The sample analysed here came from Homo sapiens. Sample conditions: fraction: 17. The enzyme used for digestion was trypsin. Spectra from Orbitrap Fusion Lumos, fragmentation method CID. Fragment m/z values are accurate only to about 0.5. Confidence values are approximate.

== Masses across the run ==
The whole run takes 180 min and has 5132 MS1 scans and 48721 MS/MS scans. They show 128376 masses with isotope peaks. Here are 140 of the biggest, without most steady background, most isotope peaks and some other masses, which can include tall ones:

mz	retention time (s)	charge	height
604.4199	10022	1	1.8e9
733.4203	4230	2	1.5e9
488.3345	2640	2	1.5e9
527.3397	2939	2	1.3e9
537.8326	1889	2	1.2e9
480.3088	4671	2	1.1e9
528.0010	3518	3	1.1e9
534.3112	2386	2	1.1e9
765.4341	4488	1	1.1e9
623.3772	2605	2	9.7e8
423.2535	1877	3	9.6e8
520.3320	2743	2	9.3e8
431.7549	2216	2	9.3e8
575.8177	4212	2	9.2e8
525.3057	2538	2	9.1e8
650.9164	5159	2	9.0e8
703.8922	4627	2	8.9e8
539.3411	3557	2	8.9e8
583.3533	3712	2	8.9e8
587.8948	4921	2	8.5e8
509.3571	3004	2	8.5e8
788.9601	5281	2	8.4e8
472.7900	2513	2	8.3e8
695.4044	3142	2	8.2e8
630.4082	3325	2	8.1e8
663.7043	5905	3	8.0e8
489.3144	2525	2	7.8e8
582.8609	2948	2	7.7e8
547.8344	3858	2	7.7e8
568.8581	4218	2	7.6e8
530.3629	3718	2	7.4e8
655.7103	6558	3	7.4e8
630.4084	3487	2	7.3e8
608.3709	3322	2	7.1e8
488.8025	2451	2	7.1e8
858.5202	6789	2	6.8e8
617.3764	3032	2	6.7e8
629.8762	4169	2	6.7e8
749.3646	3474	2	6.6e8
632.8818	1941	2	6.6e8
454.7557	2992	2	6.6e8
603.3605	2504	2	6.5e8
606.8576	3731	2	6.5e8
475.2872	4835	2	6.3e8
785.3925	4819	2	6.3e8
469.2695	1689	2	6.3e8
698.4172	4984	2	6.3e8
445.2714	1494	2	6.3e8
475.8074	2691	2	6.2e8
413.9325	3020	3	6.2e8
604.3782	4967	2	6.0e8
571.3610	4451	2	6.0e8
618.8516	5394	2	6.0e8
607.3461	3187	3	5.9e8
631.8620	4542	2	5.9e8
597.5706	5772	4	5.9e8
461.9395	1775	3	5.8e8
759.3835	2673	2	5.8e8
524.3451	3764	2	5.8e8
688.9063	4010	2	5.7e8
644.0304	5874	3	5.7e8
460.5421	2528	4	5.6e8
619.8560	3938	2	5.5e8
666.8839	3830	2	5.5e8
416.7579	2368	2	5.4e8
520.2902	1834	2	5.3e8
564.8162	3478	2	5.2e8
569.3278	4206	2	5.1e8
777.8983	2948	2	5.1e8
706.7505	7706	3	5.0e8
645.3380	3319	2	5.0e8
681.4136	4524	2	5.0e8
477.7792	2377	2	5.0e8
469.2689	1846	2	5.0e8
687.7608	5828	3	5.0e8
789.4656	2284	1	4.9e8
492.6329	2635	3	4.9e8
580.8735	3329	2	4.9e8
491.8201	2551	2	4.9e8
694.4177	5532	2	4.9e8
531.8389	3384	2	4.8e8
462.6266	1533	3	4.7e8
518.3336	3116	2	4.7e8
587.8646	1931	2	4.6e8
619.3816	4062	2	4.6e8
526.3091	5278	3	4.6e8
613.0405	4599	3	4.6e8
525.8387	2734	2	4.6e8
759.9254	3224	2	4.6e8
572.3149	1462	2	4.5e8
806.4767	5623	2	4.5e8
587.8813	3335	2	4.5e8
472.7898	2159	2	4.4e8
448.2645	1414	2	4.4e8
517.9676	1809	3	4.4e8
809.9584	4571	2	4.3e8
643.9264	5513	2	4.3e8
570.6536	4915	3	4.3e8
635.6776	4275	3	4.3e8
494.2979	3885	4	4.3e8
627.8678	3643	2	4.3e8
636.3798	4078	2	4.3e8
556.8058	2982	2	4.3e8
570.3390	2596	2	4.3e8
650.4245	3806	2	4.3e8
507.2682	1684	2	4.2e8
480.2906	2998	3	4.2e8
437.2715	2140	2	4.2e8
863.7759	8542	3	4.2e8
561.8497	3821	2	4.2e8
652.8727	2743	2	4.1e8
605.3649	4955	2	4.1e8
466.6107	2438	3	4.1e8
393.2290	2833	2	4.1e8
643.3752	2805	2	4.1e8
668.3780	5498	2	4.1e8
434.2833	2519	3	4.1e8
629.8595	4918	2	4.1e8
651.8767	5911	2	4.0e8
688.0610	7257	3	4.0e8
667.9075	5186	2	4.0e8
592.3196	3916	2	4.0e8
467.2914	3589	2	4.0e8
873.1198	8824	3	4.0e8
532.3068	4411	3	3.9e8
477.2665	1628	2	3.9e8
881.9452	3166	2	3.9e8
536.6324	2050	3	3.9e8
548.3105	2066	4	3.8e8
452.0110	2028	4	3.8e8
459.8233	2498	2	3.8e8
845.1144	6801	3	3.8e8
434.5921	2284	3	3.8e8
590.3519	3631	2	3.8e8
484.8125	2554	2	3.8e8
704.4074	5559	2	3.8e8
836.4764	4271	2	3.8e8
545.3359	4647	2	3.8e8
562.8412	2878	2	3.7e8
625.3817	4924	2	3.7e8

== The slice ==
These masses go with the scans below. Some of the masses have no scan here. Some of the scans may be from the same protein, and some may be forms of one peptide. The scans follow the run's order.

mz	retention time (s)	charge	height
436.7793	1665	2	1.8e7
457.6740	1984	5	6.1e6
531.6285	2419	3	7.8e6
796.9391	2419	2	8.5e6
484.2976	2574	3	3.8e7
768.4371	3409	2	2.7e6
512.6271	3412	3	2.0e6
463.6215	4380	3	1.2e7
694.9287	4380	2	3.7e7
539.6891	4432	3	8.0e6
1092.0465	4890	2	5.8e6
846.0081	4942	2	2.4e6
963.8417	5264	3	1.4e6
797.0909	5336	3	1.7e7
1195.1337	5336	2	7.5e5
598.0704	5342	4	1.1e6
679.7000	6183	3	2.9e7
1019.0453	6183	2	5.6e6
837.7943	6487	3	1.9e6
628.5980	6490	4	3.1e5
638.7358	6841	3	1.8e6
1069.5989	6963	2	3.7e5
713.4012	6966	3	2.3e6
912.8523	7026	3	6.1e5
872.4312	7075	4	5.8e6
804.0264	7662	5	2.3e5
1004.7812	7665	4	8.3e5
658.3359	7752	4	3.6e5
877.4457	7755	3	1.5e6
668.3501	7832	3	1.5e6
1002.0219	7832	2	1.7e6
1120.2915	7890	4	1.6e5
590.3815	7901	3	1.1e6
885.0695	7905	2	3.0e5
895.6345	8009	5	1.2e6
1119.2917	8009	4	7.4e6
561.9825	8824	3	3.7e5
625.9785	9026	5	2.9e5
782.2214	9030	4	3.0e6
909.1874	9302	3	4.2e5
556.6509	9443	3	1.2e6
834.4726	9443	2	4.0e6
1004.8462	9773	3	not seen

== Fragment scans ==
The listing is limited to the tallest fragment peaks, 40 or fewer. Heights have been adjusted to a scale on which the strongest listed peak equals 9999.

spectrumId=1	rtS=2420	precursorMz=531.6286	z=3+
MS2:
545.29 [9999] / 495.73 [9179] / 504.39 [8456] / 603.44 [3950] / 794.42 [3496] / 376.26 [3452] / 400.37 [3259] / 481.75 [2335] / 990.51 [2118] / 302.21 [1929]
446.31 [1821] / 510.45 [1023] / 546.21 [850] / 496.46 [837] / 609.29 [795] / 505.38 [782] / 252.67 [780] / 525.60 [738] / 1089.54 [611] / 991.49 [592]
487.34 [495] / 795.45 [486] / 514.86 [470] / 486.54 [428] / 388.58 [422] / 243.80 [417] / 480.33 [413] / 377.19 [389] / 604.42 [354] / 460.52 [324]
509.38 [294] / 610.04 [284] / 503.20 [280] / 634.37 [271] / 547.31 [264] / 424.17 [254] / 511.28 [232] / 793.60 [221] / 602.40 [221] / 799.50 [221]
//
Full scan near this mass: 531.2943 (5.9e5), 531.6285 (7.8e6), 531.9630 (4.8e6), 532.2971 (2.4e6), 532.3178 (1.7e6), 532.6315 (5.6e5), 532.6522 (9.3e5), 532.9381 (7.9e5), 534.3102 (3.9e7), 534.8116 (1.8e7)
Possible identities:
1. [TMT6plex]-ESTSC[Carbamidomethyl]PVVQK[TMT6plex] | 99%
Fragment assignments:
y2++ 252.67
y3++ 302.21
y1 376.26
y1 iso1 377.19
y5++ 400.37
b2 446.31
y6++ 480.33
b7++ 495.73
y2 504.39
y2 iso1 505.38
y7-H2O++ 514.86
b8++ 545.29
y3 603.44
y3 iso1 604.42
b4 634.37
b5 794.42
b5 iso1 795.45
y5 799.50
b7 990.51
b7 iso1 991.49
b8 1089.54

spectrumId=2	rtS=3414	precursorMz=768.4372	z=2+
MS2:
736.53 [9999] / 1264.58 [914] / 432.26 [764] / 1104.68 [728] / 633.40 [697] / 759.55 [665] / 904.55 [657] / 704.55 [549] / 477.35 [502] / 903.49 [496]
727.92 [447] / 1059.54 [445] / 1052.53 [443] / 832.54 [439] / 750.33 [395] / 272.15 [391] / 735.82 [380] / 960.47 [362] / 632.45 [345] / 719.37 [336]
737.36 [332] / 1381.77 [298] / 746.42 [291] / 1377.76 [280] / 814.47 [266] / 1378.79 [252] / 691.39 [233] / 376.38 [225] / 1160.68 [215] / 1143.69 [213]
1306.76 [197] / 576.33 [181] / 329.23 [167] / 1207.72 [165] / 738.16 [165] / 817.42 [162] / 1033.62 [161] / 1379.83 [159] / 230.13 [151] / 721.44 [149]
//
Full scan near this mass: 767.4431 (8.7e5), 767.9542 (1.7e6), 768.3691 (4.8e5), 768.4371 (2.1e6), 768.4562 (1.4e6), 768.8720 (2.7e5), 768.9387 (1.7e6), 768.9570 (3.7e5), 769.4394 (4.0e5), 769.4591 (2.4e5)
Possible identities:
1. [TMT6plex]-SDAESLAGVTK[TMT6plex] | 99%
Fragment assignments:
y1 376.38
b2 432.26
y2 477.35
y3 576.33
b4 632.45
y4 633.40
a5 691.39
y5 704.55
b5 719.37
parent-H2O++ 759.55
b6-H2O 814.47
b6 832.54
b7 903.49
y7 904.55
b8 960.47
y8 1033.62
b9 1059.54
y9 1104.68
b10 1160.68

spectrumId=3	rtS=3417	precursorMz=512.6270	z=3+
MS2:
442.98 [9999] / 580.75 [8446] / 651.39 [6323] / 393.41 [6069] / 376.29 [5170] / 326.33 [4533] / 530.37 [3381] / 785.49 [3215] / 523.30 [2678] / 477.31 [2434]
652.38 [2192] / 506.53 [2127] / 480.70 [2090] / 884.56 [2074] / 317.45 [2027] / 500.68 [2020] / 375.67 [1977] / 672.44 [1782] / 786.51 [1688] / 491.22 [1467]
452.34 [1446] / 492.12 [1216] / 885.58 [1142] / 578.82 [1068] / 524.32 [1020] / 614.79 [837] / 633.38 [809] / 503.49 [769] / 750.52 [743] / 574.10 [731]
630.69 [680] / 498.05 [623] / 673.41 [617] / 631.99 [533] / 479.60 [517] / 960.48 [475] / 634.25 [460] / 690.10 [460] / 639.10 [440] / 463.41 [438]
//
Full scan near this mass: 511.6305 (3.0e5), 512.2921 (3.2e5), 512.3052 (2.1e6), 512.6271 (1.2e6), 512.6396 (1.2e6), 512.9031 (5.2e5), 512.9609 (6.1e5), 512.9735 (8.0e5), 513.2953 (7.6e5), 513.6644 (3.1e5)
Same neutral mass as scan 2, at another charge and at about the same time. The peaks in common include that scan's b8, y1, y2 and y4.
Possible identities:
1. [TMT6plex]-SDAESLAGVTK[TMT6plex] | 99%
Fragment assignments:
y4++ or b1 317.45
y1 376.29
b7++ 452.34
y2 477.31
b8++ 480.70
b3 503.49
b9++ 530.37
b10++ 580.75
y4 633.38
b8 960.48

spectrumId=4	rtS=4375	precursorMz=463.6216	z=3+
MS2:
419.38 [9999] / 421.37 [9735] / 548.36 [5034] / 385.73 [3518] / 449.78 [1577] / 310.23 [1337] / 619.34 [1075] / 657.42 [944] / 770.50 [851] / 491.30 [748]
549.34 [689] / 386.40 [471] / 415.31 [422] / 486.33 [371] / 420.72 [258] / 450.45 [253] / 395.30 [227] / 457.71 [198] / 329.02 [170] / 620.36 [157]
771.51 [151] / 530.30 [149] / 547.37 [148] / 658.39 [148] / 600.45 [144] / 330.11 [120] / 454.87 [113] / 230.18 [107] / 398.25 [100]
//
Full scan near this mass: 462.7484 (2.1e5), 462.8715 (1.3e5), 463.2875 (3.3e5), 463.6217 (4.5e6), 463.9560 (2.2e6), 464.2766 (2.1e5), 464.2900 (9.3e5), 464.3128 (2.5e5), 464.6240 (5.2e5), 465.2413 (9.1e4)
Possible identities:
1. [TMT6plex]-VTVAGLAGK[TMT6plex]D | 99%
Fragment assignments:
y4++ 310.23
b6++ 385.73
y6++ 395.30
b7++ 421.37
b8++ 449.78
y2 491.30
y3 548.36
y3 iso1 549.34
y4 619.34
y4 iso1 620.36
b5 657.42
b5 iso1 658.39
b6 770.50

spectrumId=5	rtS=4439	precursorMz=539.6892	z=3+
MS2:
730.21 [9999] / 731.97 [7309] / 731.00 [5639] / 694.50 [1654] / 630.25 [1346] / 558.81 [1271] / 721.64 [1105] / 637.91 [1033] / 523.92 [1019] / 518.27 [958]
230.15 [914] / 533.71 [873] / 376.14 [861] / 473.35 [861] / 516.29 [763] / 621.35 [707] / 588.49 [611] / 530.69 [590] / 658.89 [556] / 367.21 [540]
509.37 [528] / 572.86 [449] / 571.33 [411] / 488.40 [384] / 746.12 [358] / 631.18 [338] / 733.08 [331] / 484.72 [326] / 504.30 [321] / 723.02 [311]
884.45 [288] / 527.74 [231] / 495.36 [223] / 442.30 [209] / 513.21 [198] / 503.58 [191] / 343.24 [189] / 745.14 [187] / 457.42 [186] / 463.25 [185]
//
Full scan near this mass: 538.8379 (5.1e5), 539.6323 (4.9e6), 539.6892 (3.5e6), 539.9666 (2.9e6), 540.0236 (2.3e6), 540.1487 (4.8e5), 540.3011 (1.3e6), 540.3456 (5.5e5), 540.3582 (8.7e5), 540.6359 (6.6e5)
Possible identities:
1. [TMT6plex]-LVEAIEK[TMT6plex]K[TMT6plex] | 90%
Fragment assignments:
b1 343.24
y1 376.14
b2 442.30
y4++ 488.40
y5++ 523.92
parent-H2O+++ 533.71
b3 571.33
y6++ 588.49
b7++ 621.35
y7++ 637.91
b6 884.45

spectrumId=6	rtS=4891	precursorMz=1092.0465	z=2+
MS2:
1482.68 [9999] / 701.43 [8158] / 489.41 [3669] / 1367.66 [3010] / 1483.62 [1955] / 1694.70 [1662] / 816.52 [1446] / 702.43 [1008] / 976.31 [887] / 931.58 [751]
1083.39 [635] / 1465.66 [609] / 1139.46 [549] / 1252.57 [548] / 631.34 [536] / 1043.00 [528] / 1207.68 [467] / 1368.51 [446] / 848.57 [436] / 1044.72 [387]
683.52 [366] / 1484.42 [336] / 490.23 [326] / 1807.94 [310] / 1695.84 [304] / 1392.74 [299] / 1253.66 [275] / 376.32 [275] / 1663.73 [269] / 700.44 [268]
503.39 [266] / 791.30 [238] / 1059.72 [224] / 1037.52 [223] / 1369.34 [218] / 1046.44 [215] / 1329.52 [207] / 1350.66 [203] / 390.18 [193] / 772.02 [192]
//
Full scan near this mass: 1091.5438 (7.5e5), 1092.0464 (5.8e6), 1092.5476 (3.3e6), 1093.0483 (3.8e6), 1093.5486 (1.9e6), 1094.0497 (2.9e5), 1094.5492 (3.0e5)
Possible identities:
1. [TMT6plex]-C[Carbamidomethyl]IQC[Carbamidomethyl]GQYLDDPDLK[TMT6plex] | 99%
Fragment assignments:
y1 376.32
b1 390.18
y2 489.41
y2 iso1 490.23
b2 503.39
b3 631.34
y4-H2O 683.52
y4 701.43
y4 iso1 702.43
b4 791.30
y5 816.52
b5 848.57
y6 931.58
b6 976.31
y7 1044.72
b7 1139.46
y8 1207.68
b8 1252.57
b8 iso1 1253.66
b9-NH3 1350.66
b9 1367.66
b9 iso1 1368.51
y10 1392.74
b10-NH3 1465.66
b10 1482.68
b10 iso1 1483.62
y12-NH3 1663.73
b12 1694.70
b12 iso1 1695.84
b13 1807.94

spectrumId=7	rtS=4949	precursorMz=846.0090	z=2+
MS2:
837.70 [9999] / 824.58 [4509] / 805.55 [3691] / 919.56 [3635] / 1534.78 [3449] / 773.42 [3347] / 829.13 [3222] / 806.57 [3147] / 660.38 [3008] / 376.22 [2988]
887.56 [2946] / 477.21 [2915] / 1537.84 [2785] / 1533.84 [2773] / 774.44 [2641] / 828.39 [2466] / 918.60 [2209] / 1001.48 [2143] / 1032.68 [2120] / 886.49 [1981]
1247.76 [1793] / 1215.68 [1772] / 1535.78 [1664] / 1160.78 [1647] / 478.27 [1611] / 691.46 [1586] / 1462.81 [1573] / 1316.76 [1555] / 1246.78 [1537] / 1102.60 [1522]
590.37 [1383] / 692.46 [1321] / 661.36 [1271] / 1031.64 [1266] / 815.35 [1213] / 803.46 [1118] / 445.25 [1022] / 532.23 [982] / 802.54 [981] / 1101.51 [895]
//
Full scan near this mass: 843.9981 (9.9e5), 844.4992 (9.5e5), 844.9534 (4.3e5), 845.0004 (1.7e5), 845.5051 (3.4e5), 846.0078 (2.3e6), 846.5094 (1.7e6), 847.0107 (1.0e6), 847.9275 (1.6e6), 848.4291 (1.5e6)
Possible identities:
1. [TMT6plex]-SQSQLLNTLTK[TMT6plex] | 99%
Fragment assignments:
y1 376.22
b2 445.25
y2 477.21
b3 532.23
y3 590.37
b4 660.38
b4 iso1 661.36
y4 691.46
b5 773.42
y5 805.55
b6 886.49
y6 918.60
y7 1031.64
b8 1101.51
y9 1246.78

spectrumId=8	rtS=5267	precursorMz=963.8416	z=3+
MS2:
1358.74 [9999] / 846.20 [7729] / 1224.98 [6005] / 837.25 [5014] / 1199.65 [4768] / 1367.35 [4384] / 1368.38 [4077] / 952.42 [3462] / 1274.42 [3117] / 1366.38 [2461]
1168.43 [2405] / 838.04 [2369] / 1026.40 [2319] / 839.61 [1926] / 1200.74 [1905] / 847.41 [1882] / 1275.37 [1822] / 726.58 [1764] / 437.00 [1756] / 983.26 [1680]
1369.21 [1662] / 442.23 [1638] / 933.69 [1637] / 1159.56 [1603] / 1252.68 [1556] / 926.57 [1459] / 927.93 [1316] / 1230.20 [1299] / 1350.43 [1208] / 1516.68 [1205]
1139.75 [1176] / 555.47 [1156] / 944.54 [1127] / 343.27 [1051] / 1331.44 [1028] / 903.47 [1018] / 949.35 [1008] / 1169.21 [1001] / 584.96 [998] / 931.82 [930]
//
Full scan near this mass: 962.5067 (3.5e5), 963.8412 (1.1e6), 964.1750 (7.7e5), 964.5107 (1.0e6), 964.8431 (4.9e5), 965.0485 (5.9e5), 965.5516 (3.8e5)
Possible identities:
1. [TMT6plex]-LVLGNLSGTDQLSC[Carbamidomethyl]NSEQK[TMT6plex]PDR | 99%
Fragment assignments:
b1 343.27
y5++ 437.00
b2 442.23
b3 555.47
b5 726.58
b6 839.61
y12++ 846.20
y13++ 903.47
b7 926.57
y16++ 1026.40
y18++ 1139.75
y19++ 1168.43
b10 1199.65
b10 iso1 1200.74
y20++ 1224.98
y21++ 1274.42

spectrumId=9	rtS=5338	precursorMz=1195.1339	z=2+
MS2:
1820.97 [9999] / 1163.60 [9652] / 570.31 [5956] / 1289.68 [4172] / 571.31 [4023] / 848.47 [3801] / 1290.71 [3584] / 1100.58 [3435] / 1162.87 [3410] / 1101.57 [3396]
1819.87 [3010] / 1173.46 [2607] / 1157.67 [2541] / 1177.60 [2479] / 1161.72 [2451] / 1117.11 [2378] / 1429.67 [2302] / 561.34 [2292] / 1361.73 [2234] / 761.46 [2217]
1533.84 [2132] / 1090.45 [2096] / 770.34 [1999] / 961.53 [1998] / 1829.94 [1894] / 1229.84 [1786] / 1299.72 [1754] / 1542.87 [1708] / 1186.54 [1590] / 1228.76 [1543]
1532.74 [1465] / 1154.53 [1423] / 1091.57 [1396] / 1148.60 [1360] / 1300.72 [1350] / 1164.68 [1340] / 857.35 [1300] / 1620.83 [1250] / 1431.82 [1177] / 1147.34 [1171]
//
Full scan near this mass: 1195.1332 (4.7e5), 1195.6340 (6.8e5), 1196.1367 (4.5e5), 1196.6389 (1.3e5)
Possible identities:
1. [TMT6plex]-GPADSLSTAAGAAELSAEGAGK[TMT6plex] | 99%
Fragment assignments:
y4 561.34
b4 570.31
y6 761.46
b6 770.34
y7 848.47
b7 857.35
y8 961.53
y9 1090.45
y9 iso1 1091.57
b10 1100.58
b11 1157.67
y10 1161.72
b12 1228.76
y12 1289.68
y12 iso1 1290.71
b13 1299.72
b13 iso1 1300.72
y14 1431.82
y15 1532.74
y18 1819.87

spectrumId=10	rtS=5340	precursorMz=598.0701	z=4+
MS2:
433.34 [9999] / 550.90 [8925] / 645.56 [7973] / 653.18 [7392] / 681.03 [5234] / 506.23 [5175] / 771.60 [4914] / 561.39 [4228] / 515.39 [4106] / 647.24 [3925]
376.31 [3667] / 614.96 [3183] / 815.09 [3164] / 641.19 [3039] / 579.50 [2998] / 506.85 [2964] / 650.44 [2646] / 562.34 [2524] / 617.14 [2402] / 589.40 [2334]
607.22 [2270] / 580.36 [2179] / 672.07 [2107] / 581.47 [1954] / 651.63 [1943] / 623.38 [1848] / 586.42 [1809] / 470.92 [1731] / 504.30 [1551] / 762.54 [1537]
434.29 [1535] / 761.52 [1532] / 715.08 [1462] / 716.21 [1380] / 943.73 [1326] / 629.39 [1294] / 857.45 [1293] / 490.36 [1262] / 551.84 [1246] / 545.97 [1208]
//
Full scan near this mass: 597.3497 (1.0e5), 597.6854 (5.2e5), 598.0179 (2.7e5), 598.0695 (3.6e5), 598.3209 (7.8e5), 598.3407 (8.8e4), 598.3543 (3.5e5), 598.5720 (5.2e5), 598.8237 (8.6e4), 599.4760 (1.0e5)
The same neutral mass as scan 9, in a different charge state and at about the same time. Recurring here: scan 9's b7, y4 and y6.
Possible identities:
1. [TMT6plex]-GPADSLSTAAGAAELSAEGAGK[TMT6plex] | 99%
Fragment assignments:
y1 376.31
y2 433.34
y2 iso1 434.29
y3 504.30
y9++ 545.97
y4 561.39
b11++ 579.50
b12++ 614.96
y11++ 617.14
a5 629.39
y12++ 645.56
b13++ 650.44
y13++ 681.03
b14++ 715.08
y6 761.52
b15-H2O++ 762.54
b15++ 771.60
b16++ 815.09
b7 857.45
b19++ 943.73

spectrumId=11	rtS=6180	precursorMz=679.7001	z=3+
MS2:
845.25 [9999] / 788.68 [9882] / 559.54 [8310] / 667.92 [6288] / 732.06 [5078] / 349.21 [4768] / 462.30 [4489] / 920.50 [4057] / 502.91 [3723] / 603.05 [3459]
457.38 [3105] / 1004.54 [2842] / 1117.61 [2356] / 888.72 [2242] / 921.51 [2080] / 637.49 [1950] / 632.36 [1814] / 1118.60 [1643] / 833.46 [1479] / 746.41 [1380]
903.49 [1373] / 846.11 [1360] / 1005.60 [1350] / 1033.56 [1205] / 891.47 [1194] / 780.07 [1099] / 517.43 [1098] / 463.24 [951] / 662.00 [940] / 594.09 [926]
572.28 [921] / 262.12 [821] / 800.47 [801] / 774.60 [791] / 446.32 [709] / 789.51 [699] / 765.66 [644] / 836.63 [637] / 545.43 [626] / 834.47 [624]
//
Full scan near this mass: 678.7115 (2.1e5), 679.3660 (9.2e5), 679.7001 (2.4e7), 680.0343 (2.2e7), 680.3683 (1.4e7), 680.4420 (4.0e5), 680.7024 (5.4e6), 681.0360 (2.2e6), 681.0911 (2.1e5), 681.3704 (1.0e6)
Possible identities:
1. [TMT6plex]-TTLADC[Carbamidomethyl]LISSNGIISSR | 99%
Fragment assignments:
y2 262.12
y3 349.21
b6++ 446.32
y4 462.30
y4 iso1 463.24
b7++ 502.91
y10++ or a3 517.43
b3 545.43
b8++ 559.54
b9-H2O++ 594.09
b9++ 603.05
y6 632.36
b10-H2O++ 637.49
b12++ 732.06
y7 746.41
b13++ 788.68
y8 833.46
y8 iso1 834.47
b14++ 845.25
b15++ 888.72
b6 891.47
y9-NH3 903.49
y9 920.50
y9 iso1 921.51
b7 1004.54
b7 iso1 1005.60
y10 1033.56
b8 1117.61
b8 iso1 1118.60

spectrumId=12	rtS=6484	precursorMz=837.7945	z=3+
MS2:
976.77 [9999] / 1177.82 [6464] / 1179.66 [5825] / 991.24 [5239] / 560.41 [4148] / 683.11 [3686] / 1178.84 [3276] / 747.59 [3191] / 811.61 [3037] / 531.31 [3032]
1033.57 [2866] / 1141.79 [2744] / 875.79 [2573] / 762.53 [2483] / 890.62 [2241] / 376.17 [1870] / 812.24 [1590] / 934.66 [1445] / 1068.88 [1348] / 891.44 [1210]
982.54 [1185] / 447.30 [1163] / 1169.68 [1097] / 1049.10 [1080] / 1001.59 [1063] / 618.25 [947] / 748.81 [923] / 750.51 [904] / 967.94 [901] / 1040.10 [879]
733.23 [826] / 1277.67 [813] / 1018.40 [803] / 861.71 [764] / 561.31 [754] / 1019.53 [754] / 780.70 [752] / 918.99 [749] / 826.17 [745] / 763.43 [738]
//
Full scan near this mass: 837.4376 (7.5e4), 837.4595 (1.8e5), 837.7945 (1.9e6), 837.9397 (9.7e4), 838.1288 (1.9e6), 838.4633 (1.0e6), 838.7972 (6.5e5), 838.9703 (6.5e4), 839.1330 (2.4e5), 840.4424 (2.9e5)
Possible identities:
1. [TMT6plex]-WDLSK[TMT6plex]FEEQGASDLAK[TMT6plex] | 99%
Fragment assignments:
y1 376.17
y2 447.30
b2 531.31
y3 560.41
y3 iso1 561.31
b6++ 618.25
b7++ 683.11
b8++ 747.59
y5 762.53
y5 iso1 763.43
b9++ 811.61
b11++ 875.79
y7 890.62
y7 iso1 891.44
b12++ 918.99
y13++ 934.66
b13++ 976.77
y14-NH3++ or y14-H2O++ 982.54
y14++ 991.24
y8-NH3 1001.59
b15++ 1068.88

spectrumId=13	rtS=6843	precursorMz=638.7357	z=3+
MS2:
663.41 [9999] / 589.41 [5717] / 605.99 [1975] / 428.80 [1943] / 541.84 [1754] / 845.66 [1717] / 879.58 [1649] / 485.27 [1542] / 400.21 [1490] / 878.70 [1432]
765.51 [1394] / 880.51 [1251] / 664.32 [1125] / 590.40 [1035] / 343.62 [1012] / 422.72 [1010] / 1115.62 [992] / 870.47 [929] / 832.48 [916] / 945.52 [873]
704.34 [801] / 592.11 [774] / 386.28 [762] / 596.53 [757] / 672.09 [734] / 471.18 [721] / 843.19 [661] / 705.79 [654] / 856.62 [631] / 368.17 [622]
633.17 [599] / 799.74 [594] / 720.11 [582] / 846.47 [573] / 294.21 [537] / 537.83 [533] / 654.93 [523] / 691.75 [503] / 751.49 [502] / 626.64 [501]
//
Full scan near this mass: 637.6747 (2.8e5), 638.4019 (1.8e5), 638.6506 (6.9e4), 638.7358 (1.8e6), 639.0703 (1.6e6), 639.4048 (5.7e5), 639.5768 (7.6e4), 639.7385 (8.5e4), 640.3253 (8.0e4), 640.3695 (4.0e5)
Possible identities:
1. [TMT6plex]-K[TMT6plex]VIGILQDGFPIR | 99%
Fragment assignments:
b1++ 294.21
b2++ or y6-H2O++ 343.62
y3-NH3 368.17
b3++ 400.21
b4++ 428.80
b5++ 485.27
b6++ 541.84
y5 589.41
y5 iso1 590.40
b7++ or y11-H2O++ 605.99
b8++ 663.41
y6 704.34
b10++ 765.51
b3 799.74
y7 832.48
b4 856.62
b12++ 870.47
y8 945.52
y10 1115.62

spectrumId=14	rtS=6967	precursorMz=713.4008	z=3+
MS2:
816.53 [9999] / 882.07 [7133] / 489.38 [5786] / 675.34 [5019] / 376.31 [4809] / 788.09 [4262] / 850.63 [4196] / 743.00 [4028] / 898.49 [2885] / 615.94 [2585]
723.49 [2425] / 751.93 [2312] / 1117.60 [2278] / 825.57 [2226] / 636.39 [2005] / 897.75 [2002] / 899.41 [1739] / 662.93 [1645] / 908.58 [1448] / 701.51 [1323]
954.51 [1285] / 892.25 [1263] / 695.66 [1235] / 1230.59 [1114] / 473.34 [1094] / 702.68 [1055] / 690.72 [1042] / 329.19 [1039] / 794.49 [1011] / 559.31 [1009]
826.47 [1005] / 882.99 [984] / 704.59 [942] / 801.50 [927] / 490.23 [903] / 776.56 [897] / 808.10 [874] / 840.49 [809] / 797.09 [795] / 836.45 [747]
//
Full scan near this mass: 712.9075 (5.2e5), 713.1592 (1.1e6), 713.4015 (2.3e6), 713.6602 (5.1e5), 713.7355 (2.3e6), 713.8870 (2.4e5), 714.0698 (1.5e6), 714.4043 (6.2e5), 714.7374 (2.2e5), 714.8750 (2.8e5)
Possible identities:
1. [TMT6plex]-VPLGDEGGYINASFIK[TMT6plex] | 99%
Fragment assignments:
b1 329.19
y1 376.31
y2 489.38
y2 iso1 490.23
b9++ 559.31
b10++ 615.94
y3 636.39
y4 723.49
b13-H2O++ 743.00
b13++ 751.93
y5-H2O 776.56
y5 794.49
b14-H2O++ 816.53
b14++ 825.57
b6 840.49
b15++ 882.07
y6 908.58
b8 954.51
b9 1117.60
b10 1230.59

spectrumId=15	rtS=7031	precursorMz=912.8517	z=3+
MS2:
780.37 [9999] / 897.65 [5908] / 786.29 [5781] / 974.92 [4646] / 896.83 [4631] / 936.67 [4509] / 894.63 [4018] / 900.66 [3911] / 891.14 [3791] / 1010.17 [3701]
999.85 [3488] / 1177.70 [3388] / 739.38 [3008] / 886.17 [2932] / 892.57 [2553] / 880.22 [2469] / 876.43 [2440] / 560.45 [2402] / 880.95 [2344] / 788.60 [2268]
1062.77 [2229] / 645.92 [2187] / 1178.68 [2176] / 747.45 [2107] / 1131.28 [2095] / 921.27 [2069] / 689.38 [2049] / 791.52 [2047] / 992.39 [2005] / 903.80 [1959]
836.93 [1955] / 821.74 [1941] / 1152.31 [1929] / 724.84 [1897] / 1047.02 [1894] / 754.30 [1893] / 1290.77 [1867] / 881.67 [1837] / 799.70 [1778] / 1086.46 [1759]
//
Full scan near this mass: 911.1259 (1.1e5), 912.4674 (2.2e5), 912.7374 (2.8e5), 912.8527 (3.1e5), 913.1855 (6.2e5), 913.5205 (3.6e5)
Possible identities:
1. [TMT6plex]-TFSSSPPK[TMT6plex]PGDIFEVELAK[TMT6plex] | 90%
Fragment assignments:
y3 560.45
b8++ 645.92
y4 689.38
y16+++ 724.84
b5 739.38
b11++ 780.37
y5 788.60
b12++ 836.93
b14++ 974.92
y14++ 999.85
y16++ 1086.46
y8 1177.70
y8 iso1 1178.68
b8 1290.77

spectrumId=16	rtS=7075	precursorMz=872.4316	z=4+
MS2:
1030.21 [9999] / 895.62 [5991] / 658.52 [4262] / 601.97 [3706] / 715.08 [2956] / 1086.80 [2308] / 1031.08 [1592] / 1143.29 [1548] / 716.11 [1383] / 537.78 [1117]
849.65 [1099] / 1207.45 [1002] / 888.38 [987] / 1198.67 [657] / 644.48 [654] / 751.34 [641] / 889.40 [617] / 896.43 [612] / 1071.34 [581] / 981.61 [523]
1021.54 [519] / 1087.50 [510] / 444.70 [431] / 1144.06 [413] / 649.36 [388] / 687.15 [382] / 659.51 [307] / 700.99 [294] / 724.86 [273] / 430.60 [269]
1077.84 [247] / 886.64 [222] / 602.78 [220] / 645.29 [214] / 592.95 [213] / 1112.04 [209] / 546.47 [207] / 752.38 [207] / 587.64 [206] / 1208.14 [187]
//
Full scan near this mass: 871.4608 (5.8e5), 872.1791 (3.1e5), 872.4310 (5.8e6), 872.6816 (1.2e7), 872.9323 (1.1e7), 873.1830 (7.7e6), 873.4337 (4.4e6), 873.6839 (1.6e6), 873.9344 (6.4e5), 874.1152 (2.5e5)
Possible identities:
1. [TMT6plex]-C[Carbamidomethyl]VFDHWQILPGDPFDNSSRPSQVVAETR | 90%
Fragment assignments:
b5++ 444.70
b6++ 537.78
b7++ 601.97
b8++ 658.52
b9++ 715.08
b4 751.34
b4 iso1 752.38
b12++ 849.65
b5 888.38
y16++ 895.62
y18++ 981.61
y19++ 1030.21
y20++ 1086.80
y21++ 1143.29
y22++ 1207.45

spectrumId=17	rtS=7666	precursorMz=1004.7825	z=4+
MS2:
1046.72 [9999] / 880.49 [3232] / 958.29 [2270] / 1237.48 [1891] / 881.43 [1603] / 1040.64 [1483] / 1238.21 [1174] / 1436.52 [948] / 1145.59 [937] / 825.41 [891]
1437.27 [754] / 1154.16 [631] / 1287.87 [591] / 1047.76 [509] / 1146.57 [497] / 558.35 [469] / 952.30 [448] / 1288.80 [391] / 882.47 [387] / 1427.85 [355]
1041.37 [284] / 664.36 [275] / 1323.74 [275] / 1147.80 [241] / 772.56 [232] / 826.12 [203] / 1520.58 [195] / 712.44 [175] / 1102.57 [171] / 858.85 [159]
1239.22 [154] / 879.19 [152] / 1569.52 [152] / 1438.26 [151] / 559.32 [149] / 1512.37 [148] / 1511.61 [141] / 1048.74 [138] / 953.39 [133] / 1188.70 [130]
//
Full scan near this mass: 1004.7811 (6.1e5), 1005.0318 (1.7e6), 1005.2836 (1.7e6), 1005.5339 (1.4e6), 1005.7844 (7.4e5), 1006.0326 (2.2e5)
Possible identities:
1. [TMT6plex]-GEAAPGPAPPAPEATPPPASAAGK[TMT6plex]DWAFINTNIFAR | 90%
Fragment assignments:
b4 558.35
b4 iso1 559.32
b6 712.44
b15++ 772.56
y21+++ 825.41
b8 880.49
b8 iso1 881.43
y25+++ 958.29
y28-H2O+++ or y28-NH3+++ 1040.64
y28+++ or a10 1046.72
b11 1145.59
b11 iso1 1146.57
y21++ 1237.48
y35-H2O+++ 1238.21
y22++ 1287.87
y25++ 1436.52

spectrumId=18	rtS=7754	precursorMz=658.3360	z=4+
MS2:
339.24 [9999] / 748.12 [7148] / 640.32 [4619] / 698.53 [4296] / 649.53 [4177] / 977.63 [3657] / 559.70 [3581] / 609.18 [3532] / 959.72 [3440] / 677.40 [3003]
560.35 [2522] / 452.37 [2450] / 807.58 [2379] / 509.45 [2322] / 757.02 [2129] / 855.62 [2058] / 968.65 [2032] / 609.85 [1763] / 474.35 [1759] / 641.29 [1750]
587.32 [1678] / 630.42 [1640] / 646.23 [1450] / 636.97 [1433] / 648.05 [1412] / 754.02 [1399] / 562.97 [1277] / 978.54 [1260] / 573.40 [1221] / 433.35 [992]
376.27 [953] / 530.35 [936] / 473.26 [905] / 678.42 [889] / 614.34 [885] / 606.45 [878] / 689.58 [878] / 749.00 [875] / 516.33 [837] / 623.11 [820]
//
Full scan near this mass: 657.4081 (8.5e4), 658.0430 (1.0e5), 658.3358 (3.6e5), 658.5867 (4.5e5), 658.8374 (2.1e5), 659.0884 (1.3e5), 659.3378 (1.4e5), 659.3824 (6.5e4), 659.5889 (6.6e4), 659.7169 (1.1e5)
Possible identities:
1. [TMT6plex]-LEWDGFFSTTVTNPEPM[Oxidation]GK[TMT6plex] | 99%
Fragment assignments:
y4++ 339.24
y1 376.27
y2 433.35
y6++ 452.37
y7++ 509.45
y8++ 559.70
y9++ 609.18
a3 630.42
b3-H2O 640.32
b3-H2O iso1 641.29
b9-H2O++ 648.05
y4 677.40
y4 iso1 678.42
b10-H2O++ 698.53
b11-H2O++ 748.12
y12++ 754.02
b11++ 757.02
b12++ 807.58
b13-H2O++ 855.62
b15-H2O++ 968.65
b15++ or b6 977.63

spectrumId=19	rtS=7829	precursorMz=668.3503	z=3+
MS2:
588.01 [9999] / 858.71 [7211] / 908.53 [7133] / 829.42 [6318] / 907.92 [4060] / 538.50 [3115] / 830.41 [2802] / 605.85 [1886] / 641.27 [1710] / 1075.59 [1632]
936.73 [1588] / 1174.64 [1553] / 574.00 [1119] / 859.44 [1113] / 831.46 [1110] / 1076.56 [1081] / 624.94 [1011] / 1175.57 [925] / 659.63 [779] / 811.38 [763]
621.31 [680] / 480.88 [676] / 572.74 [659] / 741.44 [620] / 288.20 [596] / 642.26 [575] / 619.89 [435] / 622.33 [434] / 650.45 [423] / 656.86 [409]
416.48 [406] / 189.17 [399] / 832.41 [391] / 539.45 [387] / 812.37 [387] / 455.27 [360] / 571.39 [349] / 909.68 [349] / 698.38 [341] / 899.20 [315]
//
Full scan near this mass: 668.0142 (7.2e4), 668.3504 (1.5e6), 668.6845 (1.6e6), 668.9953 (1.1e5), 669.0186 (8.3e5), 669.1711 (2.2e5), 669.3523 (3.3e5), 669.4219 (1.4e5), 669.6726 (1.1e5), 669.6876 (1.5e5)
Possible identities:
1. [TMT6plex]-YVEPIEDVPC[Carbamidomethyl]GNIVGL | 90%
Fragment assignments:
y2 189.17
y3 288.20
b7++ 538.50
b8++ 588.01
b3 621.31
y8 829.42
y8 iso1 830.41
b13++ 858.71
b14-H2O++ 899.20
b14++ 907.92
b15++ 936.73
b7 1075.59
b7 iso1 1076.56
b8 1174.64
b8 iso1 1175.57

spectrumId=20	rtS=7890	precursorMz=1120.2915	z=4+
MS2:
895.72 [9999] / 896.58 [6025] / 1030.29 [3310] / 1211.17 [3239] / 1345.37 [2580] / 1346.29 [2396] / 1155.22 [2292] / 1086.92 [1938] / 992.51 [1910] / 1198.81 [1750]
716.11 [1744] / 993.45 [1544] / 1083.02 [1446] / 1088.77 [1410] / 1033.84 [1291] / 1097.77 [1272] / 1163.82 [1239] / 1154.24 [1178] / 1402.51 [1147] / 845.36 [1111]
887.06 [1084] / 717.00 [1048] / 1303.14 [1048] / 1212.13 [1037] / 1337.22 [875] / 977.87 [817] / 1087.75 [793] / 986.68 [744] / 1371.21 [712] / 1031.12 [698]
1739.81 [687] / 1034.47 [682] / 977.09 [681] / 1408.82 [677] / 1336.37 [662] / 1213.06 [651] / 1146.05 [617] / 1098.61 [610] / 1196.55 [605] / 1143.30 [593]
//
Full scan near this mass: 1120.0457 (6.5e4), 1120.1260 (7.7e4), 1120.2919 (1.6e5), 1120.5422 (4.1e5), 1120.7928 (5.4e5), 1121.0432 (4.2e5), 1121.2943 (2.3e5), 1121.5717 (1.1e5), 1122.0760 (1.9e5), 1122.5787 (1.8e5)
Possible identities:
1. [TMT6plex]-SNTGGQAFPQC[Carbamidomethyl]VFDHW[Trp->Kynurenin]QILPGDPFDNSSRPSQVVAETR | 35%
Fragment assignments:
y13++ 716.11
b7 845.36
y16++ 895.72
y9 986.68
b8 992.51
b8 iso1 993.45
y19++ 1030.29
b16++ 1033.84
y27+++ 1034.47
y20++ 1086.92
b17++ 1097.77
y21++ 1143.30
b18++ 1154.24
b22-H2O++ 1336.37
b22++ 1345.37

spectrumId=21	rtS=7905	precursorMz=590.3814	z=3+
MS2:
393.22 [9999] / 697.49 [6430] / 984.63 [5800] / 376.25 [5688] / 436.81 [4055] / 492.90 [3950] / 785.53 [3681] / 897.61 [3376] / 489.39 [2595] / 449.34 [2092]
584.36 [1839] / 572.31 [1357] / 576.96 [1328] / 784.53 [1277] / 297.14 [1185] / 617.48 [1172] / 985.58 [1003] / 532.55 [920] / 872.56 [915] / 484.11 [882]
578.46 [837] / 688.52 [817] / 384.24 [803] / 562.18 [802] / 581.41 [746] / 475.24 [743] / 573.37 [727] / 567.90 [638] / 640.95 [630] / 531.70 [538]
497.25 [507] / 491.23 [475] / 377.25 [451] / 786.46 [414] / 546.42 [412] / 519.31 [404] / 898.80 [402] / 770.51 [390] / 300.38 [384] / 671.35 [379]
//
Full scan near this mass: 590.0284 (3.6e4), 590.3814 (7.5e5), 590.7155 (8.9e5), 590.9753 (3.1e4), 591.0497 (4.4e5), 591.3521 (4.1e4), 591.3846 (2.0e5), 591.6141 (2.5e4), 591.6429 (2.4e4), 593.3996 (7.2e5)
Possible identities:
1. [TMT6plex]-ILNTLLSPAQLK[TMT6plex] | 99%
Fragment assignments:
y1 376.25
y1 iso1 377.25
y6++ 436.81
b6++ 449.34
y2 489.39
b7++ 492.90
b8-H2O++ 532.55
b9-H2O++ 567.90
b9++ 576.96
parent-H2O+++ 584.36
y3 617.48
b10++ 640.95
y4 688.52
b11++ 697.49
b5 784.53
y5 785.53
y5 iso1 786.46
y6 872.56
b6 897.61
b6 iso1 898.80
b7 984.63

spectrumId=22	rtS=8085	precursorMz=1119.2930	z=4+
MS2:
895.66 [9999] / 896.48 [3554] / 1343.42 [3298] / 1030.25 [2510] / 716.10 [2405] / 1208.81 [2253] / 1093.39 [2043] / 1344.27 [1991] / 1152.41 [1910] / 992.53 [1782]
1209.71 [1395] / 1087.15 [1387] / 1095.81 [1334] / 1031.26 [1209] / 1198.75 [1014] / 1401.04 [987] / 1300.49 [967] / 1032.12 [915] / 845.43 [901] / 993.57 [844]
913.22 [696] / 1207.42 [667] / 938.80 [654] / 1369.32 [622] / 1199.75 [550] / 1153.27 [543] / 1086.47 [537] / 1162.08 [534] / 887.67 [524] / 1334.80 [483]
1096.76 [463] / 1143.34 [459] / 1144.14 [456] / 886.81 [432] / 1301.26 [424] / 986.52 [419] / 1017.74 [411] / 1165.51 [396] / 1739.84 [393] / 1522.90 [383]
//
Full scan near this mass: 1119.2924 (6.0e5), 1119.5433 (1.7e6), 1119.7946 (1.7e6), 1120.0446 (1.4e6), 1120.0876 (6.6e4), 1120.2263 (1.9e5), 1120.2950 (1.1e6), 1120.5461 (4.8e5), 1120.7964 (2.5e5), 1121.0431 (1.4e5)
Relative to scan 16, the neutral mass is about 987.45 Da heavier. The peaks in common include scan 16's y16++, y19++, y21++ and y22++. Moved by the same mass, divided by the ion's charge: that scan's b7++ to 1095.81 (b17++ here), b8++ to 1152.41 (b18++ here), b9++ to 1208.81 (b19++ here), b12++ to 1343.42 (b22++ here).
Possible identities:
1. [TMT6plex]-SNTGGQAFPQC[Carbamidomethyl]VFDHWQILPGDPFDNSSRPSQVVAETR | 90%
Fragment assignments:
y13++ 716.10
b7 845.43
y16++ 895.66
y9 986.52
b8 992.53
b8 iso1 993.57
y19++ 1030.25
b17++ 1095.81
y21++ 1143.34
b18++ 1152.41
y22++ 1207.42
b19++ 1208.81
y23++ 1300.49
b22++ 1343.42
b25++ 1522.90

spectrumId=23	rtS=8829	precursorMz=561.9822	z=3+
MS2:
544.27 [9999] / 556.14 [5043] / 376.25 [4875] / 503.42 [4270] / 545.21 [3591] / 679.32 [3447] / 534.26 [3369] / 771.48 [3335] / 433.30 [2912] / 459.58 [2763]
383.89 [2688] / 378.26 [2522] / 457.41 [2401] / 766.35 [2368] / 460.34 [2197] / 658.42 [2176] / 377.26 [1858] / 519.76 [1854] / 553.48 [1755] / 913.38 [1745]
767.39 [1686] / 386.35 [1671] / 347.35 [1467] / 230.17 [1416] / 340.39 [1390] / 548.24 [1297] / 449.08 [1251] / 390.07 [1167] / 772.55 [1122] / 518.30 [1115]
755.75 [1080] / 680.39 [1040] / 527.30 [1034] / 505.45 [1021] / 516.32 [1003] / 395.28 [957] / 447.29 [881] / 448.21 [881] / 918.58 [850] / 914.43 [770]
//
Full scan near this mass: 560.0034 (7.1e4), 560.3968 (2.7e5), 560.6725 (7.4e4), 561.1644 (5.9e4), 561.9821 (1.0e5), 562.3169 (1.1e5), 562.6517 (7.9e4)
Possible identities:
1. [TMT6plex]-VLSEIFSPM[Oxidation]LFR | 90%
Fragment assignments:
y5++ 340.39
y6++ 383.89
y7-H2O++ 448.21
y7++ 457.41
b7++ 503.42
parent-H2O+++ 556.14
b4 658.42
y5 679.32
y5 iso1 680.39
y6 766.35
b5 771.48
b5 iso1 772.55
y7 913.38
y7 iso1 914.43
b6 918.58

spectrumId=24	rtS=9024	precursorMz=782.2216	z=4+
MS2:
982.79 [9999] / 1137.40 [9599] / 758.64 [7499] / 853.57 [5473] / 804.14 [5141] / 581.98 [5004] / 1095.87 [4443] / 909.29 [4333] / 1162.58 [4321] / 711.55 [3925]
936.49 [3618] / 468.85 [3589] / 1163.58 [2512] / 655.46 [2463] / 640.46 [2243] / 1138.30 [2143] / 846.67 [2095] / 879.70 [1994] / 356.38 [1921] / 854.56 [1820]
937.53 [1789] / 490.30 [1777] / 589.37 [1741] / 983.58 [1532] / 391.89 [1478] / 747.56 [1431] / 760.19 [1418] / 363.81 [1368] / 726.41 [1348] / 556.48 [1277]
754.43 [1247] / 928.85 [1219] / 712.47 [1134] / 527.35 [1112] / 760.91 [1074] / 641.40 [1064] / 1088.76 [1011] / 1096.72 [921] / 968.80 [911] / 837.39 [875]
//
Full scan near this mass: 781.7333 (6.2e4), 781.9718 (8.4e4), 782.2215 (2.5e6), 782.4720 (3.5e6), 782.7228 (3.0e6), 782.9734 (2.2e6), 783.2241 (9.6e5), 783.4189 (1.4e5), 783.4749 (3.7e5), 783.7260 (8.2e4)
Possible identities:
1. [TMT6plex]-AIILAAAPGEK[TMT6plex]LPLFPEPLHVFAPR | 99%
Fragment assignments:
b5++ 356.38
y6++ 363.81
b6++ 391.89
y8++ 468.85
y4 490.30
b3 527.35
y10++ 581.98
y5 589.37
b4 640.46
b4 iso1 641.40
y11++ 655.46
b5 711.55
b5 iso1 712.47
y6 726.41
b11++ 747.56
y18+++ 758.64
y13++ 760.91
b12++ 804.14
b20+++ 846.67
b7 853.57
b7 iso1 854.56
b21+++ 879.70
b14++ 909.29
b22+++ 928.85
y8 936.49
y8 iso1 937.53
b15++ 982.79
y17++ 1088.76
b17++ 1095.87
y18++ 1137.40
y10 1162.58
y10 iso1 1163.58

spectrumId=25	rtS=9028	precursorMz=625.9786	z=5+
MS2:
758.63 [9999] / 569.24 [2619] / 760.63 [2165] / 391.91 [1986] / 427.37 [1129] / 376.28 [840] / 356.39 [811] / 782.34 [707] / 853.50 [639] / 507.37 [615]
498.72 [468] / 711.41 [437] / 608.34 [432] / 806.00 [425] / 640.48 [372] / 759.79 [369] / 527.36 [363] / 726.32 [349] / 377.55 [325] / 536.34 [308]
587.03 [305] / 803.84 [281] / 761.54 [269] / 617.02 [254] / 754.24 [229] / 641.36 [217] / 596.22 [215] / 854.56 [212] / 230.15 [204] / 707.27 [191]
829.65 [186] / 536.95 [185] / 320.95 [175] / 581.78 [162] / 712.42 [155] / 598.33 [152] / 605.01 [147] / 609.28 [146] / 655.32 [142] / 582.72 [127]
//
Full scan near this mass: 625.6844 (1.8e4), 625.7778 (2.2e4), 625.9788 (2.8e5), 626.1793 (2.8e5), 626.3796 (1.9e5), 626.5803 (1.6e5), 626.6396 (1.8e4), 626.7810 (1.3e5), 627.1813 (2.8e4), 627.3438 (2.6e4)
The same neutral mass as scan 24, in a different charge state and at about the same time. Shared peaks include that scan's b4, b5, b5++, b6++, b7, y6, y13++ and y18+++.
Possible identities:
1. [TMT6plex]-AIILAAAPGEK[TMT6plex]LPLFPEPLHVFAPR | 90%
Fragment assignments:
b5++ 356.39
b6++ 391.91
b7++ 427.37
b3 527.36
b10++ 569.24
b4 640.48
b5 711.41
b5 iso1 712.42
y6 726.32
y18+++ 758.63
y13++ 760.63
b7 853.50
b7 iso1 854.56

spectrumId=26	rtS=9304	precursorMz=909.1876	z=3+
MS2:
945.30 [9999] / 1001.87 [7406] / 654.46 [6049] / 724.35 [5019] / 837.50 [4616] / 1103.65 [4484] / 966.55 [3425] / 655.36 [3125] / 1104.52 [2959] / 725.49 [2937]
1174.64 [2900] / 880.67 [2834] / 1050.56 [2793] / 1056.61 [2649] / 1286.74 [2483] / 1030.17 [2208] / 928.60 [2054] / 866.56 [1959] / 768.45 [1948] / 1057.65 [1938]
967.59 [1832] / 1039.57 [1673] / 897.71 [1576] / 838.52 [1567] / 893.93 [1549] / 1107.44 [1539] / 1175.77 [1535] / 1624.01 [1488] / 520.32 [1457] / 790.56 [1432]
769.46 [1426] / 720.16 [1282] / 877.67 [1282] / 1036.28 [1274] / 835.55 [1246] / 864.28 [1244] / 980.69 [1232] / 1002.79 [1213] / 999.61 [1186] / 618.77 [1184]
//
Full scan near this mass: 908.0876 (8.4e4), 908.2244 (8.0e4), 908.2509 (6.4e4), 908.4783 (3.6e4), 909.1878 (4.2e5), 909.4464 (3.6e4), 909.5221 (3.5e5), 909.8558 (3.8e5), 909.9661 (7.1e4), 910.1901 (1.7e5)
Possible identities:
1. [TMT6plex]-GLIAAIC[Carbamidomethyl]AGPTALLAHEIGFGSK[TMT6plex] | 99%
Fragment assignments:
y3 520.32
b11-H2O++ 618.77
b12-H2O++ 654.46
b13++ 720.16
y5 724.35
y5 iso1 725.49
b6 768.45
y14++ 835.55
y6 837.50
y6 iso1 838.52
y15++ 864.28
b16++ 880.67
b7 928.60
b17++ 945.30
y7 966.55
y7 iso1 967.59
b8 999.61
b18++ 1001.87
b19++ 1030.17
y18++ 1036.28
b9 1056.61
b9 iso1 1057.65
y8 1103.65
y8 iso1 1104.52
y20++ 1107.44
y9 1174.64

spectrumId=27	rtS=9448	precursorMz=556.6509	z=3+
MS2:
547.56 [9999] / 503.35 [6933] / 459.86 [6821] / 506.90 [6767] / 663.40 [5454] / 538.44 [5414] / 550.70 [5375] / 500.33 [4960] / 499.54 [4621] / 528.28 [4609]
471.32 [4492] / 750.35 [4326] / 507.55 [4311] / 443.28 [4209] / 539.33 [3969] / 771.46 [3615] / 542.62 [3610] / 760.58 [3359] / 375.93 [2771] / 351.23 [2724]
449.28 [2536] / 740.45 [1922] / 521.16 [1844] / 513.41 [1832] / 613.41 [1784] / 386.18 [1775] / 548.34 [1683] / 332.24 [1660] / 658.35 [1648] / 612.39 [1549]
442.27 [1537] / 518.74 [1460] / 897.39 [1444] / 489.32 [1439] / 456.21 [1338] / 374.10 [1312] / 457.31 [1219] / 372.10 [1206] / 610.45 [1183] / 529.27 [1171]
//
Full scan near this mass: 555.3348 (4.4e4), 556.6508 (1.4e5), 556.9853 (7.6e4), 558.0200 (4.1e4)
Against scan 23, the neutral mass is about 15.99 Da lighter. Recurring here: scan 23's b4, b5 and b7++. Shifted by that mass, divided by the ion's charge: scan 23's y5 to 663.40, y5++ to 332.24, y6 to 750.35, y6++ to 375.93, y7 to 897.39.
Possible identities:
1. [TMT6plex]-VLSEIFSPMLFR | 99%
Fragment assignments:
y5++ 332.24
y6++ 375.93
b2 442.27
y7++ 449.28
b6++ 459.86
b7++ 503.35
parent-H2O+++ 550.70
b4 658.35
y5 663.40
y6 750.35
b5 771.46
y7 897.39

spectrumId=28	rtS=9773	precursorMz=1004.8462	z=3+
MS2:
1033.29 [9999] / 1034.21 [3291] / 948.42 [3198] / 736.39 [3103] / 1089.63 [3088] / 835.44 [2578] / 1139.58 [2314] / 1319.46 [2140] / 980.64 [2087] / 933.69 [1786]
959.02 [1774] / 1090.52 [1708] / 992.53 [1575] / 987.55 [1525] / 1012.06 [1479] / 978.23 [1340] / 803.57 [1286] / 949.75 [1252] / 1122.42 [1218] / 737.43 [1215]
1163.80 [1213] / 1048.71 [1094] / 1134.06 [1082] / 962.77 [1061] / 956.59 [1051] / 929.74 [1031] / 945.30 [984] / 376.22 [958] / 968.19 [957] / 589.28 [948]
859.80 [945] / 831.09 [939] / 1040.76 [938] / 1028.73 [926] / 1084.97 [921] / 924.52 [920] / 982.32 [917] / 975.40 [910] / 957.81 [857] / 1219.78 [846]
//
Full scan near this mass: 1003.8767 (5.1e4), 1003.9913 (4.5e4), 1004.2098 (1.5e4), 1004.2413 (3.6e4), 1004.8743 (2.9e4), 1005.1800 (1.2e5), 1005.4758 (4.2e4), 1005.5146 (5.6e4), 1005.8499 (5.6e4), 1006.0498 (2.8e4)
Possible identities:
1. [Acetyl]-METAEK[TMT6plex]EC[Carbamidomethyl]GALGGLFQAIVNDMK[TMT6plex] | 90%
Fragment assignments:
y1 376.22
y4 736.39
y4 iso1 737.43
b13++ 803.57
y5 835.44
b14++ 859.80
b15-H2O++ 924.52
b15++ 933.69
y6 948.42
b17++ 1033.29
b18++ 1089.63
b19++ 1139.58
b22++ 1319.46

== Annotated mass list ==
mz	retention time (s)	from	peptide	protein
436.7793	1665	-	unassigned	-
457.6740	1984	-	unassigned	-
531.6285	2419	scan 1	[TMT6plex]-ESTSC[Carbamidomethyl]PVVQK[TMT6plex]	NOL11
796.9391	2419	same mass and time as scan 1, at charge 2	[TMT6plex]-ESTSC[Carbamidomethyl]PVVQK[TMT6plex]	NOL11
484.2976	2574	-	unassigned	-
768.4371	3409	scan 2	[TMT6plex]-SDAESLAGVTK[TMT6plex]	PTPN13
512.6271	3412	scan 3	[TMT6plex]-SDAESLAGVTK[TMT6plex]	PTPN13
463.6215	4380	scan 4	[TMT6plex]-VTVAGLAGK[TMT6plex]D	PARK7
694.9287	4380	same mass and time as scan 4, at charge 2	[TMT6plex]-VTVAGLAGK[TMT6plex]D	PARK7
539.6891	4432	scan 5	[TMT6plex]-LVEAIEK[TMT6plex]K[TMT6plex]	PIK3R1
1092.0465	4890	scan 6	[TMT6plex]-C[Carbamidomethyl]IQC[Carbamidomethyl]GQYLDDPDLK[TMT6plex]	DNMT1
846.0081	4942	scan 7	[TMT6plex]-SQSQLLNTLTK[TMT6plex]	UTP25
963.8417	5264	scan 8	[TMT6plex]-LVLGNLSGTDQLSC[Carbamidomethyl]NSEQK[TMT6plex]PDR	PTPN13
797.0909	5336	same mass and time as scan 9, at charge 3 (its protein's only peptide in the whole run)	[TMT6plex]-GPADSLSTAAGAAELSAEGAGK[TMT6plex]	IRF2BP2 (rests on one peptide)
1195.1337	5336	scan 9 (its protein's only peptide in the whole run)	[TMT6plex]-GPADSLSTAAGAAELSAEGAGK[TMT6plex]	IRF2BP2 (rests on one peptide)
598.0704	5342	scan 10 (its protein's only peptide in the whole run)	[TMT6plex]-GPADSLSTAAGAAELSAEGAGK[TMT6plex]	IRF2BP2 (rests on one peptide)
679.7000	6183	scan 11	[TMT6plex]-TTLADC[Carbamidomethyl]LISSNGIISSR	EFL1
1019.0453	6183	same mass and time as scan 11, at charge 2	[TMT6plex]-TTLADC[Carbamidomethyl]LISSNGIISSR	EFL1
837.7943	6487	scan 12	[TMT6plex]-WDLSK[TMT6plex]FEEQGASDLAK[TMT6plex]	EFL1
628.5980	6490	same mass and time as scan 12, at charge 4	[TMT6plex]-WDLSK[TMT6plex]FEEQGASDLAK[TMT6plex]	EFL1
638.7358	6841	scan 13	[TMT6plex]-K[TMT6plex]VIGILQDGFPIR	TTPAL
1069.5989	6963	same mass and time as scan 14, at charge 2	[TMT6plex]-VPLGDEGGYINASFIK[TMT6plex]	PTPN13
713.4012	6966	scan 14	[TMT6plex]-VPLGDEGGYINASFIK[TMT6plex]	PTPN13
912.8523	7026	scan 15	[TMT6plex]-TFSSSPPK[TMT6plex]PGDIFEVELAK[TMT6plex]	PTPN13
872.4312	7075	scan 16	[TMT6plex]-C[Carbamidomethyl]VFDHWQILPGDPFDNSSRPSQVVAETR	EEF2
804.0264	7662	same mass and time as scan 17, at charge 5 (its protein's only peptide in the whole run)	[TMT6plex]-GEAAPGPAPPAPEATPPPASAAGK[TMT6plex]DWAFINTNIFAR	SLX9 (rests on one peptide)
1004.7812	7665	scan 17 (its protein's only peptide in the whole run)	[TMT6plex]-GEAAPGPAPPAPEATPPPASAAGK[TMT6plex]DWAFINTNIFAR	SLX9 (rests on one peptide)
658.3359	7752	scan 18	[TMT6plex]-LEWDGFFSTTVTNPEPM[Oxidation]GK[TMT6plex]	DNMT1
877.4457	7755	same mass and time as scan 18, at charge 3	[TMT6plex]-LEWDGFFSTTVTNPEPM[Oxidation]GK[TMT6plex]	DNMT1
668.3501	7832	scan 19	[TMT6plex]-YVEPIEDVPC[Carbamidomethyl]GNIVGL	EEF2
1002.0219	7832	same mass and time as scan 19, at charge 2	[TMT6plex]-YVEPIEDVPC[Carbamidomethyl]GNIVGL	EEF2
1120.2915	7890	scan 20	[TMT6plex]-SNTGGQAFPQC[Carbamidomethyl]VFDHW[Trp->Kynurenin]QILPGDPFDNSSRPSQVVAETR (only a guess)	EEF2, if the peptide is right
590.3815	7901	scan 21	[TMT6plex]-ILNTLLSPAQLK[TMT6plex]	CARD6
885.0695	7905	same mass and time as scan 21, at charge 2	[TMT6plex]-ILNTLLSPAQLK[TMT6plex]	CARD6
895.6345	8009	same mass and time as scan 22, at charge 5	[TMT6plex]-SNTGGQAFPQC[Carbamidomethyl]VFDHWQILPGDPFDNSSRPSQVVAETR	EEF2
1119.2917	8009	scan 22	[TMT6plex]-SNTGGQAFPQC[Carbamidomethyl]VFDHWQILPGDPFDNSSRPSQVVAETR	EEF2
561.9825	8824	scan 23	[TMT6plex]-VLSEIFSPM[Oxidation]LFR	PIK3R1
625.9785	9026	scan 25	[TMT6plex]-AIILAAAPGEK[TMT6plex]LPLFPEPLHVFAPR	DNMT1
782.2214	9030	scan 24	[TMT6plex]-AIILAAAPGEK[TMT6plex]LPLFPEPLHVFAPR	DNMT1
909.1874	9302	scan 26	[TMT6plex]-GLIAAIC[Carbamidomethyl]AGPTALLAHEIGFGSK[TMT6plex]	PARK7
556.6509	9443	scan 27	[TMT6plex]-VLSEIFSPMLFR	PIK3R1
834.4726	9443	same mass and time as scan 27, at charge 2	[TMT6plex]-VLSEIFSPMLFR	PIK3R1
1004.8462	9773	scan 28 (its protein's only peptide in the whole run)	[Acetyl]-METAEK[TMT6plex]EC[Carbamidomethyl]GALGGLFQAIVNDMK[TMT6plex]	MTSS2 (rests on one peptide)

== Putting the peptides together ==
- Scans 2, 3, 8, 14 and 15: 4 peptides of Tyrosine-protein phosphatase non-receptor type 13 (PTPN13, Q12923). These scans cover residues 175-196, 1010-1020, 1355-1373 and 2254-2269 of its 2485 residues.
- Scans 4 and 26: 2 peptides of Parkinson disease protein 7 (PARK7, Q99497). These scans cover residues 33-42 and 100-122 of its 189 residues.
- Scans 5, 23 and 27: 2 peptides of Phosphatidylinositol 3-kinase regulatory subunit alpha (PIK3R1, P27986). These scans cover residues 135-142 and 263-274 of its 724 residues.
- Scans 6, 18, 24 and 25: 3 peptides of DNA (cytosine-5)-methyltransferase 1 (DNMT1, P26358). These scans cover residues 353-366, 1313-1337 and 1517-1535 of its 1616 residues.
- Scans 11 and 12: 2 peptides of Elongation factor-like GTPase 1 (EFL1, Q7Z2Z2). These scans cover residues 33-49 and 897-912 of its 1120 residues.
- Scans 16, 19 and 22: 3 peptides of Elongation factor 2 (EEF2, P13639). These scans cover residues 457-472 and 802-839 of its 858 residues. Scan 20 may belong here too.